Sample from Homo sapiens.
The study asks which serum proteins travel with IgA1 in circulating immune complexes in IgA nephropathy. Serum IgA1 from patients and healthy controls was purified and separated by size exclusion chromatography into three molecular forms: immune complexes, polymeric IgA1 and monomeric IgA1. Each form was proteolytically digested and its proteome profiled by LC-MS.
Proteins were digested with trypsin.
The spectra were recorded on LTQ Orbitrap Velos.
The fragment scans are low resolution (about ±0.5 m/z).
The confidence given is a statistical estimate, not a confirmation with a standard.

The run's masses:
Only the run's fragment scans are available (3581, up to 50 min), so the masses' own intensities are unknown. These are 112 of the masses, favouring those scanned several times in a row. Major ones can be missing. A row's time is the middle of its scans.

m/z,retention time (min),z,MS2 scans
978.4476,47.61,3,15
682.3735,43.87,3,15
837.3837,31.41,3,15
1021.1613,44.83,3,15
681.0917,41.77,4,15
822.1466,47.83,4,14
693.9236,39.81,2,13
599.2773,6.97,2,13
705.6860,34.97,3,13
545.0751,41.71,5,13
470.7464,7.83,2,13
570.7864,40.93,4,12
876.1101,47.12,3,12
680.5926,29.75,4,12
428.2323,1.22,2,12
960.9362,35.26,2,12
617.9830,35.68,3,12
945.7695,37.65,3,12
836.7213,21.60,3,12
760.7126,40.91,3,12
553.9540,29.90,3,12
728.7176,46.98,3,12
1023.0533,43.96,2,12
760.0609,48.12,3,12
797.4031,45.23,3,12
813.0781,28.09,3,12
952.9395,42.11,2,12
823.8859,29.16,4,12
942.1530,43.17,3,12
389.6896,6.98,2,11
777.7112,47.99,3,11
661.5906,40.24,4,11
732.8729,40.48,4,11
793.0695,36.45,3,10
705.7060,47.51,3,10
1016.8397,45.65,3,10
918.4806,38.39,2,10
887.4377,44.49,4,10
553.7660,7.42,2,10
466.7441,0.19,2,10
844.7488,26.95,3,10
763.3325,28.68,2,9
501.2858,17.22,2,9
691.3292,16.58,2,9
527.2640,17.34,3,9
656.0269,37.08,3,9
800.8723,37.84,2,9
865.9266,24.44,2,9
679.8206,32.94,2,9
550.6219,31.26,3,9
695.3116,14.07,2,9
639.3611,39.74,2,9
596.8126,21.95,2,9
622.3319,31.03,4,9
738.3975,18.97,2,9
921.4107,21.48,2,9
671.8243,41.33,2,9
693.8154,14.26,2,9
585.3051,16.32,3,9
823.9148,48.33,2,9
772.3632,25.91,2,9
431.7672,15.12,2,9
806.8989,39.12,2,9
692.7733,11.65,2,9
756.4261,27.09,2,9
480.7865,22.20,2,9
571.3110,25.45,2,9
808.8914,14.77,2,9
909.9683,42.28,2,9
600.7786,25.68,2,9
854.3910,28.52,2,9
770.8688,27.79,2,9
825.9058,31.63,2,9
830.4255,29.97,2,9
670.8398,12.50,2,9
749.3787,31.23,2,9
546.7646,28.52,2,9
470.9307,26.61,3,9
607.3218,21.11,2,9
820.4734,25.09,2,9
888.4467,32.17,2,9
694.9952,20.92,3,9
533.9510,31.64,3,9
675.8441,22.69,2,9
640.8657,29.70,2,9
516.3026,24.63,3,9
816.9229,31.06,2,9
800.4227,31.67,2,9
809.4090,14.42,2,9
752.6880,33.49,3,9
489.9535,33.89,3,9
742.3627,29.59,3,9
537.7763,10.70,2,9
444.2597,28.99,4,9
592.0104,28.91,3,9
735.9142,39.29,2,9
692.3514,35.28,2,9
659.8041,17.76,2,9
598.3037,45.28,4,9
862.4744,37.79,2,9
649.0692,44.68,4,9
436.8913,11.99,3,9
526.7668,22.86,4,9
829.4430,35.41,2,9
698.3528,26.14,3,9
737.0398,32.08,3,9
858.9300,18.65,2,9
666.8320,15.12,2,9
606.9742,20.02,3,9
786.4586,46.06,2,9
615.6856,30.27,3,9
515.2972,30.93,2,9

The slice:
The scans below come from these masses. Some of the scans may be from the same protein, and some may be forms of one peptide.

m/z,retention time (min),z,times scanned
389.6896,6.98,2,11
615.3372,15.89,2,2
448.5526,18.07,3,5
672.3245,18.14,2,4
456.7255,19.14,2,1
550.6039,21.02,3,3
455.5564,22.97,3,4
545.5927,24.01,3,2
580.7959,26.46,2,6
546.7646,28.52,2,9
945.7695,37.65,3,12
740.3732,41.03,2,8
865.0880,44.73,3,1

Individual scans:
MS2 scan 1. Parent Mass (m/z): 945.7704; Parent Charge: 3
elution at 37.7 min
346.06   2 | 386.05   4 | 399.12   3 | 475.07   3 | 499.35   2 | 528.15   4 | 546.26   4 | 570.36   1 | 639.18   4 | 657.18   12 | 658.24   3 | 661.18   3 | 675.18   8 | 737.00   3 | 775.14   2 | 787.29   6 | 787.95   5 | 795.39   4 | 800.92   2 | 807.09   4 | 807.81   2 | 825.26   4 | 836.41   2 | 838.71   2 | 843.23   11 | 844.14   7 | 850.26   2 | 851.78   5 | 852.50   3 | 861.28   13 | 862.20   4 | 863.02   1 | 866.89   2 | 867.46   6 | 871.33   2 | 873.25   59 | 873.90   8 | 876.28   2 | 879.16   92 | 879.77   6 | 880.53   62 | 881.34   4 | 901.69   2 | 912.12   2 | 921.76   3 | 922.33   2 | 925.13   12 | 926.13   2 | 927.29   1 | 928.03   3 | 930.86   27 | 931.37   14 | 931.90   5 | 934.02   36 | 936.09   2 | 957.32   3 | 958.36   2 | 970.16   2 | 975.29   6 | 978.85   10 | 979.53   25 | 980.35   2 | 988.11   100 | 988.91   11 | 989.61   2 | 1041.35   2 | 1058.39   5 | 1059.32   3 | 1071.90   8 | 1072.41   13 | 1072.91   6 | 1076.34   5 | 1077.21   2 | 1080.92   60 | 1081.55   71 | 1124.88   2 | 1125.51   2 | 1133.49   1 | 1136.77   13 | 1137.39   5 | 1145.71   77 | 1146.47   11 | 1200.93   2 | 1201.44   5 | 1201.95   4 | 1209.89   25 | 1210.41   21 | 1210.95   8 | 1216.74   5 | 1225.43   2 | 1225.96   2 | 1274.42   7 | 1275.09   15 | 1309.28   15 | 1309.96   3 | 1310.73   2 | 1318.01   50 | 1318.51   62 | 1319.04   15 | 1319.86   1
Top hit: TVSEEEWNTGETYTCVVAHEALPNR - 0.99
From: Immunoglobulin heavy constant mu (IGHM, P01871)
Annotated peaks:
| m/z | ion |
|---|---|
| 399.12 | b4-H2O |
| 528.15 | b5-H2O |
| 546.26 | b5 |
| 657.18 | b6-H2O |
| 658.24 | b6-H2O 13C |
| 675.18 | b6 |
| 737.00 | y13^2 |
| 836.41 | y7 |
| 843.23 | b7-H2O or y15-H2O^2 |
| 861.28 | b7 |
| 862.20 | b7 13C |
| 879.16 | y23^3 |
| 880.53 | y16^2 |
| 930.86 | y17^2 |
| 957.32 | b8-H2O |
| 958.36 | b8-H2O 13C |
| 975.29 | b8 |
| 988.11 | y18^2 |
| 1058.39 | b9-H2O |
| 1059.32 | b9-H2O 13C |
| 1076.34 | b9 |
| 1077.21 | b9 13C |
| 1080.92 | y19^2 |
| 1136.77 | y20-H2O^2 |
| 1145.71 | y20^2 |
| 1209.89 | y21^2 |
| 1309.28 | y23-H2O^2 |
| 1318.51 | y23^2 |

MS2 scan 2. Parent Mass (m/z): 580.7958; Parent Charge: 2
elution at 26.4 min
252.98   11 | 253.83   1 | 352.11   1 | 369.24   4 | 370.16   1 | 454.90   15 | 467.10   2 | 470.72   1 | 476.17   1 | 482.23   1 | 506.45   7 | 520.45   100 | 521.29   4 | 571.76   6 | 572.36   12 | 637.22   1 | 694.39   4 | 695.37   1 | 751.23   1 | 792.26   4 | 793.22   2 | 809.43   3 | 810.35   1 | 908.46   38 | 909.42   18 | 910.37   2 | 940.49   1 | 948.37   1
Top hit: LVRPEVDVMC - 0.99
From: Albumin (ALB, P02768)
Annotated peaks:
| m/z | ion |
|---|---|
| 252.98 | y2 |
| 369.24 | b3 |
| 370.16 | b3 13C |
| 454.90 | b8^2 |
| 467.10 | y4 |
| 520.45 | b9^2 |
| 571.76 | parent-H2O^2 |
| 694.39 | b6 |
| 695.37 | b6 13C |
| 792.26 | y7 |
| 793.22 | y7 13C |
| 809.43 | b7 |
| 810.35 | b7 13C |
| 908.46 | b8 |
| 909.42 | b8 13C |

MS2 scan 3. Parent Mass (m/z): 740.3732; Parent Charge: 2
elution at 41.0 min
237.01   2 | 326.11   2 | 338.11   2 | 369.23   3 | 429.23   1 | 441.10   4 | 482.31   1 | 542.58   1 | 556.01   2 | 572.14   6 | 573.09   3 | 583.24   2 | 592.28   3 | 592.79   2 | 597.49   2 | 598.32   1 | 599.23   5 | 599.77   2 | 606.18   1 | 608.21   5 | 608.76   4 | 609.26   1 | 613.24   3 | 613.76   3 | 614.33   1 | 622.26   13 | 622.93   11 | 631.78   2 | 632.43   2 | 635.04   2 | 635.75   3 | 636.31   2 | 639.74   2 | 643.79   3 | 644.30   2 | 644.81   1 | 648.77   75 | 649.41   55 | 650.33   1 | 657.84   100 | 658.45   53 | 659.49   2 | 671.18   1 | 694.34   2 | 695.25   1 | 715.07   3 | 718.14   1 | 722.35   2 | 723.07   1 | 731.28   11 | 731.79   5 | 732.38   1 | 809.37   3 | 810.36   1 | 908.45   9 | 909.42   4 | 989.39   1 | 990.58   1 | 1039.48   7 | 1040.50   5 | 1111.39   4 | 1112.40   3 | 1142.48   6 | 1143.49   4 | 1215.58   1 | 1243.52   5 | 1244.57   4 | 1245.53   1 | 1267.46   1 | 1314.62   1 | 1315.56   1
Relative to scan 2, the neutral mass is about 319.15 Da heavier. Shared peaks include that scan's b3, b6, b7 and b8. Moved by the same mass: scan 2's y2 to 572.14 (y5 here), y7 to 1111.39 (y10 here).
Top hit: LVRPEVDVMCTAF - 0.99
From: Albumin (ALB, P02768)
Annotated peaks:
| m/z | ion |
|---|---|
| 237.01 | y2 |
| 338.11 | y3 |
| 369.23 | b3 |
| 441.10 | y4 |
| 572.14 | y5 |
| 573.09 | y5 13C |
| 622.26 | b11^2 |
| 648.77 | b12-H2O^2 |
| 657.84 | b12^2 |
| 694.34 | b6 |
| 695.25 | b6 13C |
| 731.28 | parent-H2O^2 |
| 809.37 | b7 |
| 810.36 | b7 13C |
| 908.45 | b8 |
| 909.42 | b8 13C |
| 1039.48 | b9 |
| 1040.50 | b9 13C |
| 1111.39 | y10 |
| 1112.40 | y10 13C |
| 1142.48 | b10 |
| 1143.49 | b10 13C |
| 1243.52 | b11 |
| 1244.57 | b11 13C |
| 1314.62 | b12 |
| 1315.56 | b12 13C |

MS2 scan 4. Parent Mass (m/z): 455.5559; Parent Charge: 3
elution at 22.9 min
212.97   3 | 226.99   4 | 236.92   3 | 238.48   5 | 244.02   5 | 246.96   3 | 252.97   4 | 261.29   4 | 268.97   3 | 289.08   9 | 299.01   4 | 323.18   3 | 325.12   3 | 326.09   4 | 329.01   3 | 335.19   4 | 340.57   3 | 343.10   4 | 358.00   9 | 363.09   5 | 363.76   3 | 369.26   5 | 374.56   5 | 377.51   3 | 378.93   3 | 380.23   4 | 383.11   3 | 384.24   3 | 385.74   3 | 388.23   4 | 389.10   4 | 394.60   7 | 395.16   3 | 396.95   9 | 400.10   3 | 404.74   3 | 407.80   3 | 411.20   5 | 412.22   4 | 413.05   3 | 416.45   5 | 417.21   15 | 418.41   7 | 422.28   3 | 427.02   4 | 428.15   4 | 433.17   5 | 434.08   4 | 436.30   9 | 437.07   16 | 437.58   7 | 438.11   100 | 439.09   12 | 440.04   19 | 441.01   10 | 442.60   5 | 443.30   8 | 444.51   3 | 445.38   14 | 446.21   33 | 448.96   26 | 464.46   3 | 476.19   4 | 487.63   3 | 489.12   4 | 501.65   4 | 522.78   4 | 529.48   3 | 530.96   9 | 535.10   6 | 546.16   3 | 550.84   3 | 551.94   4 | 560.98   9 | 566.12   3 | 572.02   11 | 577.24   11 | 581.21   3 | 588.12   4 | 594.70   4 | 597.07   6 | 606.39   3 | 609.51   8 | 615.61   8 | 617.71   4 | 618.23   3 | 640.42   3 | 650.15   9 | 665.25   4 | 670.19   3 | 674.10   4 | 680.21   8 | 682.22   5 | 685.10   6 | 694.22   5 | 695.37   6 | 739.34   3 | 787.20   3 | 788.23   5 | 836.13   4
Top hit: TFHADICTLSEK - 0.95
From: Albumin (ALB, P02768)
Annotated peaks:
| m/z | ion |
|---|---|
| 289.08 | y5^2 |
| 358.00 | a3 |
| 363.09 | y3 |
| 396.95 | y7^2 |
| 436.30 | b8-H2O^2 |
| 445.38 | b8^2 |
| 446.21 | y8-NH3^2 or y8-H2O^2 |
| 476.19 | y4 |
| 572.02 | b5 |
| 577.24 | y5 |
| 680.21 | y6 |
| 788.23 | b7 |

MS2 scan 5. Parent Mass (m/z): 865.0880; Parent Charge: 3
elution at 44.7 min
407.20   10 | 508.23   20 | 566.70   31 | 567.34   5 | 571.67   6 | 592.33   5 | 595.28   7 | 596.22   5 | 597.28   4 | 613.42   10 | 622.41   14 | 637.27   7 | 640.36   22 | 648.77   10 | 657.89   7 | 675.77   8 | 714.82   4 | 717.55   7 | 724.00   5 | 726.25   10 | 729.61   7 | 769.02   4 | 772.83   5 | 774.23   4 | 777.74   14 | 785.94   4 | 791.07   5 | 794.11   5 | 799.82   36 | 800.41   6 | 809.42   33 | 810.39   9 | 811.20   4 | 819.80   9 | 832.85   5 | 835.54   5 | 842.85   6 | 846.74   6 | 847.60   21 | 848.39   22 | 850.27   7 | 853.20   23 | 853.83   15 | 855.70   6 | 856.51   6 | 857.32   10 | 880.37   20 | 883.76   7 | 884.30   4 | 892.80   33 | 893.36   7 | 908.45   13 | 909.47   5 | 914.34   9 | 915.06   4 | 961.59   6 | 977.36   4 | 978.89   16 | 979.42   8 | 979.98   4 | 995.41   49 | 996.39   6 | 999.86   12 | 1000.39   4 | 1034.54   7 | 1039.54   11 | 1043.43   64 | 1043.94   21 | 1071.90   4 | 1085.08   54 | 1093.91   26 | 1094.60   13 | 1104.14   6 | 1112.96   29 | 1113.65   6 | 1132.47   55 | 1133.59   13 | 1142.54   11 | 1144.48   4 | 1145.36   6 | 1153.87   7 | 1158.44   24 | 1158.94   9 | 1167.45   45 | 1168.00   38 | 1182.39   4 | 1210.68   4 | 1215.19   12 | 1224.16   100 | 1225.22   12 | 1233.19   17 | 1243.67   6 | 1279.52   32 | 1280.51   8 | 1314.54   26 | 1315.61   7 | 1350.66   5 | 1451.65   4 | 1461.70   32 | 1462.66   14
Compared with scan 3, the neutral mass is about 1113.51 Da heavier. Shared peaks include that scan's b7, b8, b9, b10, b11, b11^2, b12 and b12^2. Moved by the same mass: scan 3's y2 to 1350.66 (y11 here), y3 to 1451.65 (y12 here).
Top hit: LVRPEVDVMCTAFHDNEETFLK - 0.99
From: Albumin (ALB, P02768)
Annotated peaks:
| m/z | ion |
|---|---|
| 407.20 | y3 |
| 508.23 | y4 |
| 566.70 | y9^2 |
| 595.28 | b5 |
| 613.42 | b11-H2O^2 |
| 622.41 | b11^2 |
| 637.27 | y5 |
| 640.36 | y10^2 |
| 648.77 | b12-H2O^2 |
| 657.89 | b12^2 |
| 675.77 | y11^2 |
| 726.25 | y12^2 |
| 777.74 | y13^2 |
| 799.82 | b14^2 |
| 809.42 | b7 |
| 810.39 | b7 13C |
| 848.39 | b15-H2O^2 |
| 857.32 | b15^2 |
| 880.37 | y7 |
| 892.80 | y15^2 |
| 908.45 | b8 |
| 909.47 | b8 13C |
| 914.34 | b16^2 |
| 977.36 | y8-H2O |
| 978.89 | b17^2 |
| 995.41 | y8 |
| 996.39 | y8 13C |
| 999.86 | y17^2 |
| 1039.54 | b9 |
| 1043.43 | b18^2 |
| 1085.08 | b19-H2O^2 |
| 1093.91 | b19^2 |
| 1112.96 | y19^2 |
| 1132.47 | y9 |
| 1133.59 | y9 13C |
| 1142.54 | b10 |
| 1158.44 | b20-H2O^2 |
| 1167.45 | b20^2 |
| 1215.19 | b21-H2O^2 |
| 1224.16 | b21^2 |
| 1243.67 | b11 |
| 1279.52 | y10 |
| 1280.51 | y10 13C |
| 1314.54 | b12 |
| 1315.61 | b12 13C |
| 1350.66 | y11 |
| 1451.65 | y12 |
| 1461.70 | b13 |
| 1462.66 | b13 13C |

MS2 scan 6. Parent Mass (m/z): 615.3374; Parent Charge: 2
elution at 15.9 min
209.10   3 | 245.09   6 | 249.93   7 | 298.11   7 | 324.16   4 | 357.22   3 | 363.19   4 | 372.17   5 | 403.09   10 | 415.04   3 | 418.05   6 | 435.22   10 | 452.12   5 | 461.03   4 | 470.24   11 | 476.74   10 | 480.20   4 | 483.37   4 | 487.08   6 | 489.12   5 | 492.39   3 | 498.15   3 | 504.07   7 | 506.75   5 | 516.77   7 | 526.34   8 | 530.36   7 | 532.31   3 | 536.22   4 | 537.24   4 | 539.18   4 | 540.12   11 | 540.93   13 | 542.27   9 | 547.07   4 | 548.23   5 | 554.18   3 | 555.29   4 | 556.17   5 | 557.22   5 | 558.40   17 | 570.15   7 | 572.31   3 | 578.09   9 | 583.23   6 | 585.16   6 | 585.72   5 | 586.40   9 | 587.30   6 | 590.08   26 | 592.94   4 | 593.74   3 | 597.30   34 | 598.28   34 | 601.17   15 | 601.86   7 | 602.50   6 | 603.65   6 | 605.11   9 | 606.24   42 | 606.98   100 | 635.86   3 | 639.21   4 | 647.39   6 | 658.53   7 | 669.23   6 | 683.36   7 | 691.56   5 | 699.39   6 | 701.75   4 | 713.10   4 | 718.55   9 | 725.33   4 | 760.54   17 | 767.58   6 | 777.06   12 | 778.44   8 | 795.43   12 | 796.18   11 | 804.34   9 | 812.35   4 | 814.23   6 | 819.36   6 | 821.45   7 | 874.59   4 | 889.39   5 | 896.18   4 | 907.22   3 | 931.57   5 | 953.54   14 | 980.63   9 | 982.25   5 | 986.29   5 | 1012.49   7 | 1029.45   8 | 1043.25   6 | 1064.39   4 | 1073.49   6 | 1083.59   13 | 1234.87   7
Top hit: RPSEIVIGQCK - 0.99
From: Histidine-rich glycoprotein (HRG, P04196)
Annotated peaks:
| m/z | ion |
|---|---|
| 435.22 | y4 |
| 470.24 | b4 |
| 542.27 | b10^2 |
| 548.23 | y5 |
| 606.24 | parent-H2O^2 |
| 647.39 | y6 |
| 760.54 | y7 |
| 778.44 | b7-NH3 |
| 795.43 | b7 |
| 980.63 | b9 |
| 1083.59 | b10 |

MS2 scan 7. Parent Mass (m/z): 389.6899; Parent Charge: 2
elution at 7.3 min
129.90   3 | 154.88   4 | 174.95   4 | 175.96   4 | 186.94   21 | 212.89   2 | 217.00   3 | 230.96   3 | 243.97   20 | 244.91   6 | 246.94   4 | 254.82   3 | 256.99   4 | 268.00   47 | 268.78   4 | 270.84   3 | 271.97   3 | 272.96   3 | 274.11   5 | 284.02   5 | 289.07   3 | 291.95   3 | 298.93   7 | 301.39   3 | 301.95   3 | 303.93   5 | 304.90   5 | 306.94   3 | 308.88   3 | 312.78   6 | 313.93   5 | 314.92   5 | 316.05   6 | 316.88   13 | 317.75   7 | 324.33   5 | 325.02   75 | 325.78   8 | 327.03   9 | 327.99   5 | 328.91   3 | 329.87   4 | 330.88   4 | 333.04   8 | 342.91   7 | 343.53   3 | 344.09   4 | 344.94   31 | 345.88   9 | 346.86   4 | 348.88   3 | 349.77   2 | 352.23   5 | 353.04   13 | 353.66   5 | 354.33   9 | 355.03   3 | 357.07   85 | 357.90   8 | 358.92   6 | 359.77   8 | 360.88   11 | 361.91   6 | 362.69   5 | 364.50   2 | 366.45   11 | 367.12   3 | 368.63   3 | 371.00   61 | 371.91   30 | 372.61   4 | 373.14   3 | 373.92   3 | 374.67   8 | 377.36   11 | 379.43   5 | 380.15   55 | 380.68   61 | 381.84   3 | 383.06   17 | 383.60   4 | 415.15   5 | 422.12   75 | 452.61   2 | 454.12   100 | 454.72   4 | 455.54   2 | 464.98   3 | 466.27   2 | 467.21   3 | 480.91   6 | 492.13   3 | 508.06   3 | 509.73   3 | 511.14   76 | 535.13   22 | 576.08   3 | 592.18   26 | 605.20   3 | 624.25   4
Top hit: WGIGCSR - 0.70; or another sequence or form - 0.30
From: Complement C1r subcomponent (C1R, P00736), if the peptide is right
Annotated peaks:
| m/z | ion |
|---|---|
| 174.95 | y1 |
| 243.97 | b2 |
| 268.00 | y5^2 |
| 357.07 | b3 |
| 357.90 | b3 13C |
| 380.68 | parent-H2O^2 |
| 422.12 | y4 |
| 535.13 | y5 |
| 592.18 | y6 |

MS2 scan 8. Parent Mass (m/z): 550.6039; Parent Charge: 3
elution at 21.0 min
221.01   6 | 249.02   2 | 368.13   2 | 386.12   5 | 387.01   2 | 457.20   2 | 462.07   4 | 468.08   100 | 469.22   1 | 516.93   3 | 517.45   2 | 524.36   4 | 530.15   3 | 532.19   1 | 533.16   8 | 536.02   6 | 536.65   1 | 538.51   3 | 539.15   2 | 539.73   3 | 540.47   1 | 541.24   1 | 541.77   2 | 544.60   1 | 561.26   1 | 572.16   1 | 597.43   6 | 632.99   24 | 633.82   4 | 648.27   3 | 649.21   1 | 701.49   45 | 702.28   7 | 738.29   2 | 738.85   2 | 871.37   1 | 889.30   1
Top hit: TFHADICTLSEKER - 0.99
From: Albumin (ALB, P02768)
Annotated peaks:
| m/z | ion |
|---|---|
| 221.01 | a2 |
| 249.02 | b2 |
| 386.12 | b3 |
| 387.01 | b3 13C |
| 468.08 | y12^3 |
| 516.93 | y13^3 |
| 539.73 | y9^2 |
| 597.43 | y10^2 |
| 632.99 | y11^2 |
| 648.27 | y5 |
| 649.21 | y5 13C |
| 701.49 | y12^2 |
| 738.29 | b13^2 |

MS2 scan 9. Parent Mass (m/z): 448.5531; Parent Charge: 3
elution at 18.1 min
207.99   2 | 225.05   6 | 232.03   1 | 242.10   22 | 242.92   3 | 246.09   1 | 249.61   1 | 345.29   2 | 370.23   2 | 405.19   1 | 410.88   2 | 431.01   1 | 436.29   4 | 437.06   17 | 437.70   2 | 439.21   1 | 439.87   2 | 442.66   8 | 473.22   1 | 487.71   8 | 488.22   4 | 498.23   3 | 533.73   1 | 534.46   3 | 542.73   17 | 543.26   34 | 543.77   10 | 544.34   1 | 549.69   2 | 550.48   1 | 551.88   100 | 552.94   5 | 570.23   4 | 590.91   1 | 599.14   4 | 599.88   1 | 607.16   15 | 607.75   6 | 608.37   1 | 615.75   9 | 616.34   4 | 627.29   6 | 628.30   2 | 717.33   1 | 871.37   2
Top hit: LQQCPFEDHVK - 0.99
From: Albumin (ALB, P02768)
Annotated peaks:
| m/z | ion |
|---|---|
| 225.05 | b2-NH3 |
| 242.10 | b2 |
| 370.23 | b3 |
| 436.29 | y7^2 |
| 442.66 | parent-H2O^3 |
| 487.71 | y8^2 |
| 498.23 | y4 |
| 542.73 | y9-H2O^2 |
| 551.88 | y9^2 |
| 570.23 | b5 |
| 599.14 | b10^2 |
| 607.16 | y10-NH3^2 or y10-H2O^2 |
| 615.75 | y10^2 |
| 627.29 | y5 |
| 628.30 | y5 13C |
| 717.33 | b6 |
| 871.37 | y7 |

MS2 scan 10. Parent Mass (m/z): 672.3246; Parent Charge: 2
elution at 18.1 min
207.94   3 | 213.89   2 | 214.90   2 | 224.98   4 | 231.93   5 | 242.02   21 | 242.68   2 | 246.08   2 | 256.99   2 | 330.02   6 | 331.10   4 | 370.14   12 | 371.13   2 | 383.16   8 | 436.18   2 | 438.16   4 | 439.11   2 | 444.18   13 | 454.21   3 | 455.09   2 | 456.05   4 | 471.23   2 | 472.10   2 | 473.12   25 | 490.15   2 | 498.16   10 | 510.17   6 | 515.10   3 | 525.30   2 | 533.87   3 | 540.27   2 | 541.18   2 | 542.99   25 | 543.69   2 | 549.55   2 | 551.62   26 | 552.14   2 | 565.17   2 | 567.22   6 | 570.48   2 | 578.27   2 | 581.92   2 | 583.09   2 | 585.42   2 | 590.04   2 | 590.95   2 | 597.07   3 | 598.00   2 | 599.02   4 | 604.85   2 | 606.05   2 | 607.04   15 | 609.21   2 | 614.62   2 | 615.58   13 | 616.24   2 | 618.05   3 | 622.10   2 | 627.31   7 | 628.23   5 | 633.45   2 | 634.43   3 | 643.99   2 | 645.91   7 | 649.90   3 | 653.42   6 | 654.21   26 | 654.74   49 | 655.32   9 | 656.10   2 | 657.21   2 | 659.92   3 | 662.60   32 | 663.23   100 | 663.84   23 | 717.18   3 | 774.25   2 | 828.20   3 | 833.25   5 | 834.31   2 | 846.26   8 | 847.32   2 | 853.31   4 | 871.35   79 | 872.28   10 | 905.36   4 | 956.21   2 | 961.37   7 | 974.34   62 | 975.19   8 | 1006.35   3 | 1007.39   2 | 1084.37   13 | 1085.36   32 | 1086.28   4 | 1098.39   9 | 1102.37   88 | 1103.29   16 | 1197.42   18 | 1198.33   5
The same neutral mass as scan 9, at another charge and at about the same time. The peaks in common include that scan's b2, b3, b6, y4, y5, y7, y9^2 and y10^2.
Top hit: LQQCPFEDHVK - 0.99
From: Albumin (ALB, P02768)
Annotated peaks:
| m/z | ion |
|---|---|
| 224.98 | b2-NH3 |
| 242.02 | b2 |
| 246.08 | y2 |
| 370.14 | b3 |
| 371.13 | b3 13C |
| 383.16 | y3 |
| 456.05 | b4-NH3 |
| 473.12 | b4 |
| 498.16 | y4 |
| 551.62 | y9^2 |
| 552.14 | b5-H2O |
| 615.58 | y10^2 |
| 627.31 | y5 |
| 663.23 | parent-H2O^2 |
| 717.18 | b6 |
| 774.25 | y6 |
| 828.20 | b7-H2O |
| 846.26 | b7 |
| 847.32 | b7 13C |
| 853.31 | y7-H2O |
| 871.35 | y7 |
| 872.28 | y7 13C |
| 961.37 | b8 |
| 974.34 | y8 |
| 975.19 | y8 13C |
| 1084.37 | y9-H2O |
| 1085.36 | y9-NH3 |
| 1086.28 | y9-NH3 13C |
| 1098.39 | b9 |
| 1102.37 | y9 |
| 1103.29 | y9 13C |
| 1197.42 | b10 |
| 1198.33 | b10 13C |

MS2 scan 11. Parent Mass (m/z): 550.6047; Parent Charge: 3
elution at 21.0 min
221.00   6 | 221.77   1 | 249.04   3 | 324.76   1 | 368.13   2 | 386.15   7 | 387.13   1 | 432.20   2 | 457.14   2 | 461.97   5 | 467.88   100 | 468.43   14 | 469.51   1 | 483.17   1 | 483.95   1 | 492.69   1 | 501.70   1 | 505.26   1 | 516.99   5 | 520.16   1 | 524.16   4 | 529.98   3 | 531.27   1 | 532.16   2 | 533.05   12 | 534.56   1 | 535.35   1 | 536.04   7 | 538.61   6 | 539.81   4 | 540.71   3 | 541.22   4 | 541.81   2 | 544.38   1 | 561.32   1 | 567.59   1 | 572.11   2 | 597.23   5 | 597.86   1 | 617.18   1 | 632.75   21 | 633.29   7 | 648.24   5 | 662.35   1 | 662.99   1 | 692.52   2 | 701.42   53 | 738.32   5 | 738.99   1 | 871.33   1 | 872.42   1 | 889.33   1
Same precursor as scan 8 and at about the same time. Recurring here: scan 8's b3, b13^2, y5, y10^2, y11^2, y12^2, y12^3 and y13^3.
Top hit: TFHADICTLSEKER - 0.99
From: Albumin (ALB, P02768)
Annotated peaks:
| m/z | ion |
|---|---|
| 221.00 | a2 |
| 249.04 | b2 |
| 386.15 | b3 |
| 387.13 | b3 13C |
| 467.88 | y12^3 |
| 516.99 | y13^3 |
| 572.11 | b5 |
| 597.23 | y10^2 |
| 632.75 | y11^2 |
| 648.24 | y5 |
| 701.42 | y12^2 |
| 738.32 | b13^2 |

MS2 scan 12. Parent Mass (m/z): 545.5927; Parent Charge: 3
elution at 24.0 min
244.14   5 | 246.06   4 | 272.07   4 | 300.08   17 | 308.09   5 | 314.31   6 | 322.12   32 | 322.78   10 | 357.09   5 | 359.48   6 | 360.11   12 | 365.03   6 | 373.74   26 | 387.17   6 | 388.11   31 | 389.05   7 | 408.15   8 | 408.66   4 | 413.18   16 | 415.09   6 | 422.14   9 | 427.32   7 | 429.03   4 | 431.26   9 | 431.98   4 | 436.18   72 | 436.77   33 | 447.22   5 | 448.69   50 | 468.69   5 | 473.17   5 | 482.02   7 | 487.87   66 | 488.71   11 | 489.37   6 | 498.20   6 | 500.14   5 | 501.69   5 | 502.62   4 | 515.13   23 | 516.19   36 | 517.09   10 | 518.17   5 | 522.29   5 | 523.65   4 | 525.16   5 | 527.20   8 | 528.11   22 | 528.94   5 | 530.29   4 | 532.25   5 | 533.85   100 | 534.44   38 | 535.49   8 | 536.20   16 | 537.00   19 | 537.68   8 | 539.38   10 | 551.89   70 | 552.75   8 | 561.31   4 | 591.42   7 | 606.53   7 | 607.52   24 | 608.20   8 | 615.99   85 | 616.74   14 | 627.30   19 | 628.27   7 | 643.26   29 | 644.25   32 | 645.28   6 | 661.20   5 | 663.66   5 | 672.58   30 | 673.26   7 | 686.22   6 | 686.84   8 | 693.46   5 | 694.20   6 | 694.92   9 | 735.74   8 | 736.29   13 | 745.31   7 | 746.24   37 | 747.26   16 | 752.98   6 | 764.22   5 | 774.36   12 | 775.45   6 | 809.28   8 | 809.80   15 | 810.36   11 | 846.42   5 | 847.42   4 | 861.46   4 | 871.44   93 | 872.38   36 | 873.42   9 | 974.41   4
Against scan 9, this peptide measures about 291.12 Da heavier. Recurring here: that scan's y4, y5, y7, y7^2, y8^2, y9^2 and y10^2. Moved by the same mass: that scan's b3 to 661.20 (b5 here), b5 to 861.46 (b7 here).
Top hit: QYLQQCPFEDHVK - 0.99
From: Albumin (ALB, P02768)
Annotated peaks:
| m/z | ion |
|---|---|
| 246.06 | y2 |
| 373.74 | b6-H2O^2 |
| 388.11 | y6^2 or b3-NH3 |
| 431.26 | b7^2 |
| 436.18 | y7^2 |
| 448.69 | y11^3 |
| 487.87 | y8^2 |
| 498.20 | y4 |
| 551.89 | y9^2 |
| 615.99 | y10^2 |
| 627.30 | y5 |
| 628.27 | y5 13C |
| 643.26 | b5-H2O |
| 661.20 | b5 |
| 672.58 | y11^2 |
| 764.22 | b6 |
| 774.36 | y6 |
| 775.45 | y6 13C |
| 861.46 | b7 |
| 871.44 | y7 |
| 872.38 | y7 13C |
| 974.41 | y8 |

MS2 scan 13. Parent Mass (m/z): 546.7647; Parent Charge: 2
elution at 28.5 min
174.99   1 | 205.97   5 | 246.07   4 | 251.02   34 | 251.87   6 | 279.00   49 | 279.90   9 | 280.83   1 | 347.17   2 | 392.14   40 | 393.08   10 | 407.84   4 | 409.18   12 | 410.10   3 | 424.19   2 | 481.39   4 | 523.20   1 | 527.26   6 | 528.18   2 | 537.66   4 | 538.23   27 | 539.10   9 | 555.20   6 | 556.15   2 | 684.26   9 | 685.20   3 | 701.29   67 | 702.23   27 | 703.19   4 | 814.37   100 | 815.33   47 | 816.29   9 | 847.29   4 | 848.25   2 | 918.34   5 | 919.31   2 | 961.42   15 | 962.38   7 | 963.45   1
Top hit: no confident match

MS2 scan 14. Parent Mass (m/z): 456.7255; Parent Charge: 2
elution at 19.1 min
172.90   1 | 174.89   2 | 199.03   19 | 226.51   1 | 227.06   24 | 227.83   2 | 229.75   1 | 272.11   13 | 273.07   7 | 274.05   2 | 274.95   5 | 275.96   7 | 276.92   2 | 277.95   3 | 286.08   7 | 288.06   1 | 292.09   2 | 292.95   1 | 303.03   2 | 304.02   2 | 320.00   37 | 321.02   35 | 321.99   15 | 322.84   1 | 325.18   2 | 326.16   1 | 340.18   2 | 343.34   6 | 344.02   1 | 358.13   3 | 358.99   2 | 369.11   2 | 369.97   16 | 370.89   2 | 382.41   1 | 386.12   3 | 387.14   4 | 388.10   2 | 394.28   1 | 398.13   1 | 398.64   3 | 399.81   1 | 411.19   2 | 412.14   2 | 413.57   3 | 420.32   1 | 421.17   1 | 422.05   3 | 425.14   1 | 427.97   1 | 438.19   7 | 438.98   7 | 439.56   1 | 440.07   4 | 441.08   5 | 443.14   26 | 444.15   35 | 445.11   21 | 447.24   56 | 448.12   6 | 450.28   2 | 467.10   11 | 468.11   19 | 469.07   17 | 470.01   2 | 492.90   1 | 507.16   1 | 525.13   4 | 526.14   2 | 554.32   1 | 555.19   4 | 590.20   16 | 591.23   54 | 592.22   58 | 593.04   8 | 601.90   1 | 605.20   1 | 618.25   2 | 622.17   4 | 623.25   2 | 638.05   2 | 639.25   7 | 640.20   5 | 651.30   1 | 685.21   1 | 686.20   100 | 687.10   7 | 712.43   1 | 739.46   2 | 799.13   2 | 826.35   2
Top hit: LLCNFM(ox)R - 0.98
From: Proteasome subunit alpha type-1 (PSMA1, P25786)
Annotated peaks:
| m/z | ion |
|---|---|
| 199.03 | a2 |
| 227.06 | b2 |
| 292.09 | y4^2 |
| 444.15 | b4 |
| 447.24 | parent-H2O^2 |
| 591.23 | b5 |
| 686.20 | y5 |
| 687.10 | y5 13C |

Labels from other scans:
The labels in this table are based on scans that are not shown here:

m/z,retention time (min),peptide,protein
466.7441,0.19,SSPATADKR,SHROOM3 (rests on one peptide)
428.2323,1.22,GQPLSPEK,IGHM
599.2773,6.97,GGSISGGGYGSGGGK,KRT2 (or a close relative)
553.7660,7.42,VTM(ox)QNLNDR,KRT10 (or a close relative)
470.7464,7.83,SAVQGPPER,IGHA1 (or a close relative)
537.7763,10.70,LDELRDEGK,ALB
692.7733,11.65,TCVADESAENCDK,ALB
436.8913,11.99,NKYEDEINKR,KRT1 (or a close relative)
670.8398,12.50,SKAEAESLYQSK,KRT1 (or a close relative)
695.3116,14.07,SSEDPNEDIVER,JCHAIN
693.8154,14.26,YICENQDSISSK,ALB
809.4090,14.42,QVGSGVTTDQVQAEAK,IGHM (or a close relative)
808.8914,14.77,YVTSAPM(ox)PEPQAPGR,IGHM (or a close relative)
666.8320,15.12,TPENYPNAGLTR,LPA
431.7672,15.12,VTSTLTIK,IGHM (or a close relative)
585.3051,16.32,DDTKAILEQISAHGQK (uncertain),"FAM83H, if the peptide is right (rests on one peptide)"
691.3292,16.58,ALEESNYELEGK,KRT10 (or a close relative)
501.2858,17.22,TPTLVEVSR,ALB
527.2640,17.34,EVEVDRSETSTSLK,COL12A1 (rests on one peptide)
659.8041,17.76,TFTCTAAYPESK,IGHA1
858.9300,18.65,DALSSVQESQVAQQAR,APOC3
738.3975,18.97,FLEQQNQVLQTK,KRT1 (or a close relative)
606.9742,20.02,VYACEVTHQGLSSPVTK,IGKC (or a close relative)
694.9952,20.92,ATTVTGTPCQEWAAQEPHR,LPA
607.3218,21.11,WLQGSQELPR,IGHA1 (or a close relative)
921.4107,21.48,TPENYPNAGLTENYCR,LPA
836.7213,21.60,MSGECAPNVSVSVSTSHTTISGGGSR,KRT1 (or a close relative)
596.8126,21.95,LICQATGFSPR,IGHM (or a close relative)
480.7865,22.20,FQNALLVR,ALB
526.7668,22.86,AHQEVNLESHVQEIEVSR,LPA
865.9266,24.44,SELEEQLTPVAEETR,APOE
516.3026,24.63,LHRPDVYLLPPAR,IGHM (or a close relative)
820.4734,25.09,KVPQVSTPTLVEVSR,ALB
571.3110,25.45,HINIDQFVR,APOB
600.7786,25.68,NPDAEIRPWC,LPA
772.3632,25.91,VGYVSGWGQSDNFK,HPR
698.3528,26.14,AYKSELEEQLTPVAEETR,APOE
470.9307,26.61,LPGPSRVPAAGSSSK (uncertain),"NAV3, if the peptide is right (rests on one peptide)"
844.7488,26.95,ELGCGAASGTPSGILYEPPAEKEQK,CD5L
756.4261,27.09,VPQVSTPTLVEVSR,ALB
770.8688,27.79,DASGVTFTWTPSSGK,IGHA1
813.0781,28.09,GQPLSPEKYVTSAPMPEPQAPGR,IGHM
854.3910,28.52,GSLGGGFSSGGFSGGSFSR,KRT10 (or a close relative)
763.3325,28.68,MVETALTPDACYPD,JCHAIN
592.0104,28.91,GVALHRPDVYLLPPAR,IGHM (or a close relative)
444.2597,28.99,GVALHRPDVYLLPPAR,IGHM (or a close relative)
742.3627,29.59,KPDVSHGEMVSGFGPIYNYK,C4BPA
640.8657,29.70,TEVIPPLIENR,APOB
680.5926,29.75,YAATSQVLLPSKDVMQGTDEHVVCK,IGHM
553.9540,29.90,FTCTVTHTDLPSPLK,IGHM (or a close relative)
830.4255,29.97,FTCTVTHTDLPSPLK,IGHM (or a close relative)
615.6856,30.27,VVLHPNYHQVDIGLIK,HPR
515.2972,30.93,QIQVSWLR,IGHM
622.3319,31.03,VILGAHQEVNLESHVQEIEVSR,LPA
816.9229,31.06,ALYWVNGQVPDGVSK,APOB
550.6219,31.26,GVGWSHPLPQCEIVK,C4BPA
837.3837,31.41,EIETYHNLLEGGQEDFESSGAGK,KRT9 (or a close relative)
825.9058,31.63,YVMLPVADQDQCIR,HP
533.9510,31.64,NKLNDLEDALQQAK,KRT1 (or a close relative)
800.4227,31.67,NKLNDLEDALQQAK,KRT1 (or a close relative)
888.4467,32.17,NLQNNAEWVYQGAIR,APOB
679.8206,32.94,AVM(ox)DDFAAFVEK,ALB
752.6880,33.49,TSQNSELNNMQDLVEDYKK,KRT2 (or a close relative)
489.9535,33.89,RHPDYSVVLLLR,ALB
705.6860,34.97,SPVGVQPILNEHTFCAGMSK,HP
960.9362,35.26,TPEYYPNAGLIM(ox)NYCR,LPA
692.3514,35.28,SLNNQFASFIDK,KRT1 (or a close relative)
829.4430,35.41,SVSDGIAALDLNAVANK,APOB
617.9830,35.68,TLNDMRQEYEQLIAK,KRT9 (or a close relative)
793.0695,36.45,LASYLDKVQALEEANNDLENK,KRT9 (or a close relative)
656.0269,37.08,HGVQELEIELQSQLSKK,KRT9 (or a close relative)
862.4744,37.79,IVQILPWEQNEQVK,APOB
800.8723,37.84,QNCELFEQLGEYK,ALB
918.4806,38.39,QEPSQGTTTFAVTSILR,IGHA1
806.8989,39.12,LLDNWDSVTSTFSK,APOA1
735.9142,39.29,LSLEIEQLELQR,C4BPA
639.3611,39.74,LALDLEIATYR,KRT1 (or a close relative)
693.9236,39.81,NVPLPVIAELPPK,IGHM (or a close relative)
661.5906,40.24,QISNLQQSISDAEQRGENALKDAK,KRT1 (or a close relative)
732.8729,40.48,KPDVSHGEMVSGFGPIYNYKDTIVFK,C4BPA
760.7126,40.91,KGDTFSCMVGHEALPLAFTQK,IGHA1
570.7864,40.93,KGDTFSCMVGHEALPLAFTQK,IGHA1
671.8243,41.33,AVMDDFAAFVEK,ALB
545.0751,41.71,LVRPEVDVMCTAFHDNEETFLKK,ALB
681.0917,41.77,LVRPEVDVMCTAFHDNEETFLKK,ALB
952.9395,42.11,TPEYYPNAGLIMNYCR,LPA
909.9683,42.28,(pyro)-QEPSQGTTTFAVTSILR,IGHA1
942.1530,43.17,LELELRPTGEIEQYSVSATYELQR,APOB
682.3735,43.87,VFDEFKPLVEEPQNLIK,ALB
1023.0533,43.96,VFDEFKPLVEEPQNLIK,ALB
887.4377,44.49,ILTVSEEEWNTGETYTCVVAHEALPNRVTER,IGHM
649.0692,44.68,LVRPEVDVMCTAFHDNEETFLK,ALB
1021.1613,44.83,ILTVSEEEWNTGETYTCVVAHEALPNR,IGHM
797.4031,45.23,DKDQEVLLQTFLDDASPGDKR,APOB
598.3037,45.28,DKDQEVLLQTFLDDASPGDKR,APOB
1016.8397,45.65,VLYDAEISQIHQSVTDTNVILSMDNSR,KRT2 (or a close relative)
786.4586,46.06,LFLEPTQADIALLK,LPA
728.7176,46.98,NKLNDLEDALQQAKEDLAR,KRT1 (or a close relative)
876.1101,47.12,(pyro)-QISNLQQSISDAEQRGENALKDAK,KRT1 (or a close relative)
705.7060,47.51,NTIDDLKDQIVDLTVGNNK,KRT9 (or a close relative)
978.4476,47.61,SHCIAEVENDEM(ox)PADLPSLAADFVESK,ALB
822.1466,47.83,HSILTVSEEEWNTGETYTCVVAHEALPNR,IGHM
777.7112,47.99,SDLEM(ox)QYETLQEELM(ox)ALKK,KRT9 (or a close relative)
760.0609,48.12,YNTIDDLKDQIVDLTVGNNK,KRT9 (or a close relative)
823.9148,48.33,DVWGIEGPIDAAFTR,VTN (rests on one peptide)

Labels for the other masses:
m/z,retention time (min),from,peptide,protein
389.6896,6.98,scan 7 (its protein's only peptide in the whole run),WGIGCSR (uncertain),"C1R, if the peptide is right (rests on one peptide)"
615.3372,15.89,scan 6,RPSEIVIGQCK,HRG
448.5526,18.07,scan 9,LQQCPFEDHVK,ALB
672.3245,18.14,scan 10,LQQCPFEDHVK,ALB
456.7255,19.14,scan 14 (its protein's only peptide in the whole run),LLCNFM(ox)R,PSMA1 (rests on one peptide)
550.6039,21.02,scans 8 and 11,TFHADICTLSEKER,ALB
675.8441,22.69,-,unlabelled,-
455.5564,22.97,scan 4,TFHADICTLSEK,ALB
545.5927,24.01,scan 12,QYLQQCPFEDHVK,ALB
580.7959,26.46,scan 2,LVRPEVDVMC,ALB
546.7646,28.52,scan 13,unlabelled,-
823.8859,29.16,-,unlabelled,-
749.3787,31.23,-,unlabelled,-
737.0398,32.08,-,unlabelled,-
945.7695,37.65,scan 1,TVSEEEWNTGETYTCVVAHEALPNR,IGHM
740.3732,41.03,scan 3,LVRPEVDVMCTAF,ALB
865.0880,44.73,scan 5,LVRPEVDVMCTAFHDNEETFLK,ALB

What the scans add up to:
- Scans 2, 3, 4, 5, 8, 9, 10, 11 and 12: 7 peptides of Albumin (ALB, P02768). These scans cover residues 53-65, 139-160 and 532-545 of its 609 residues.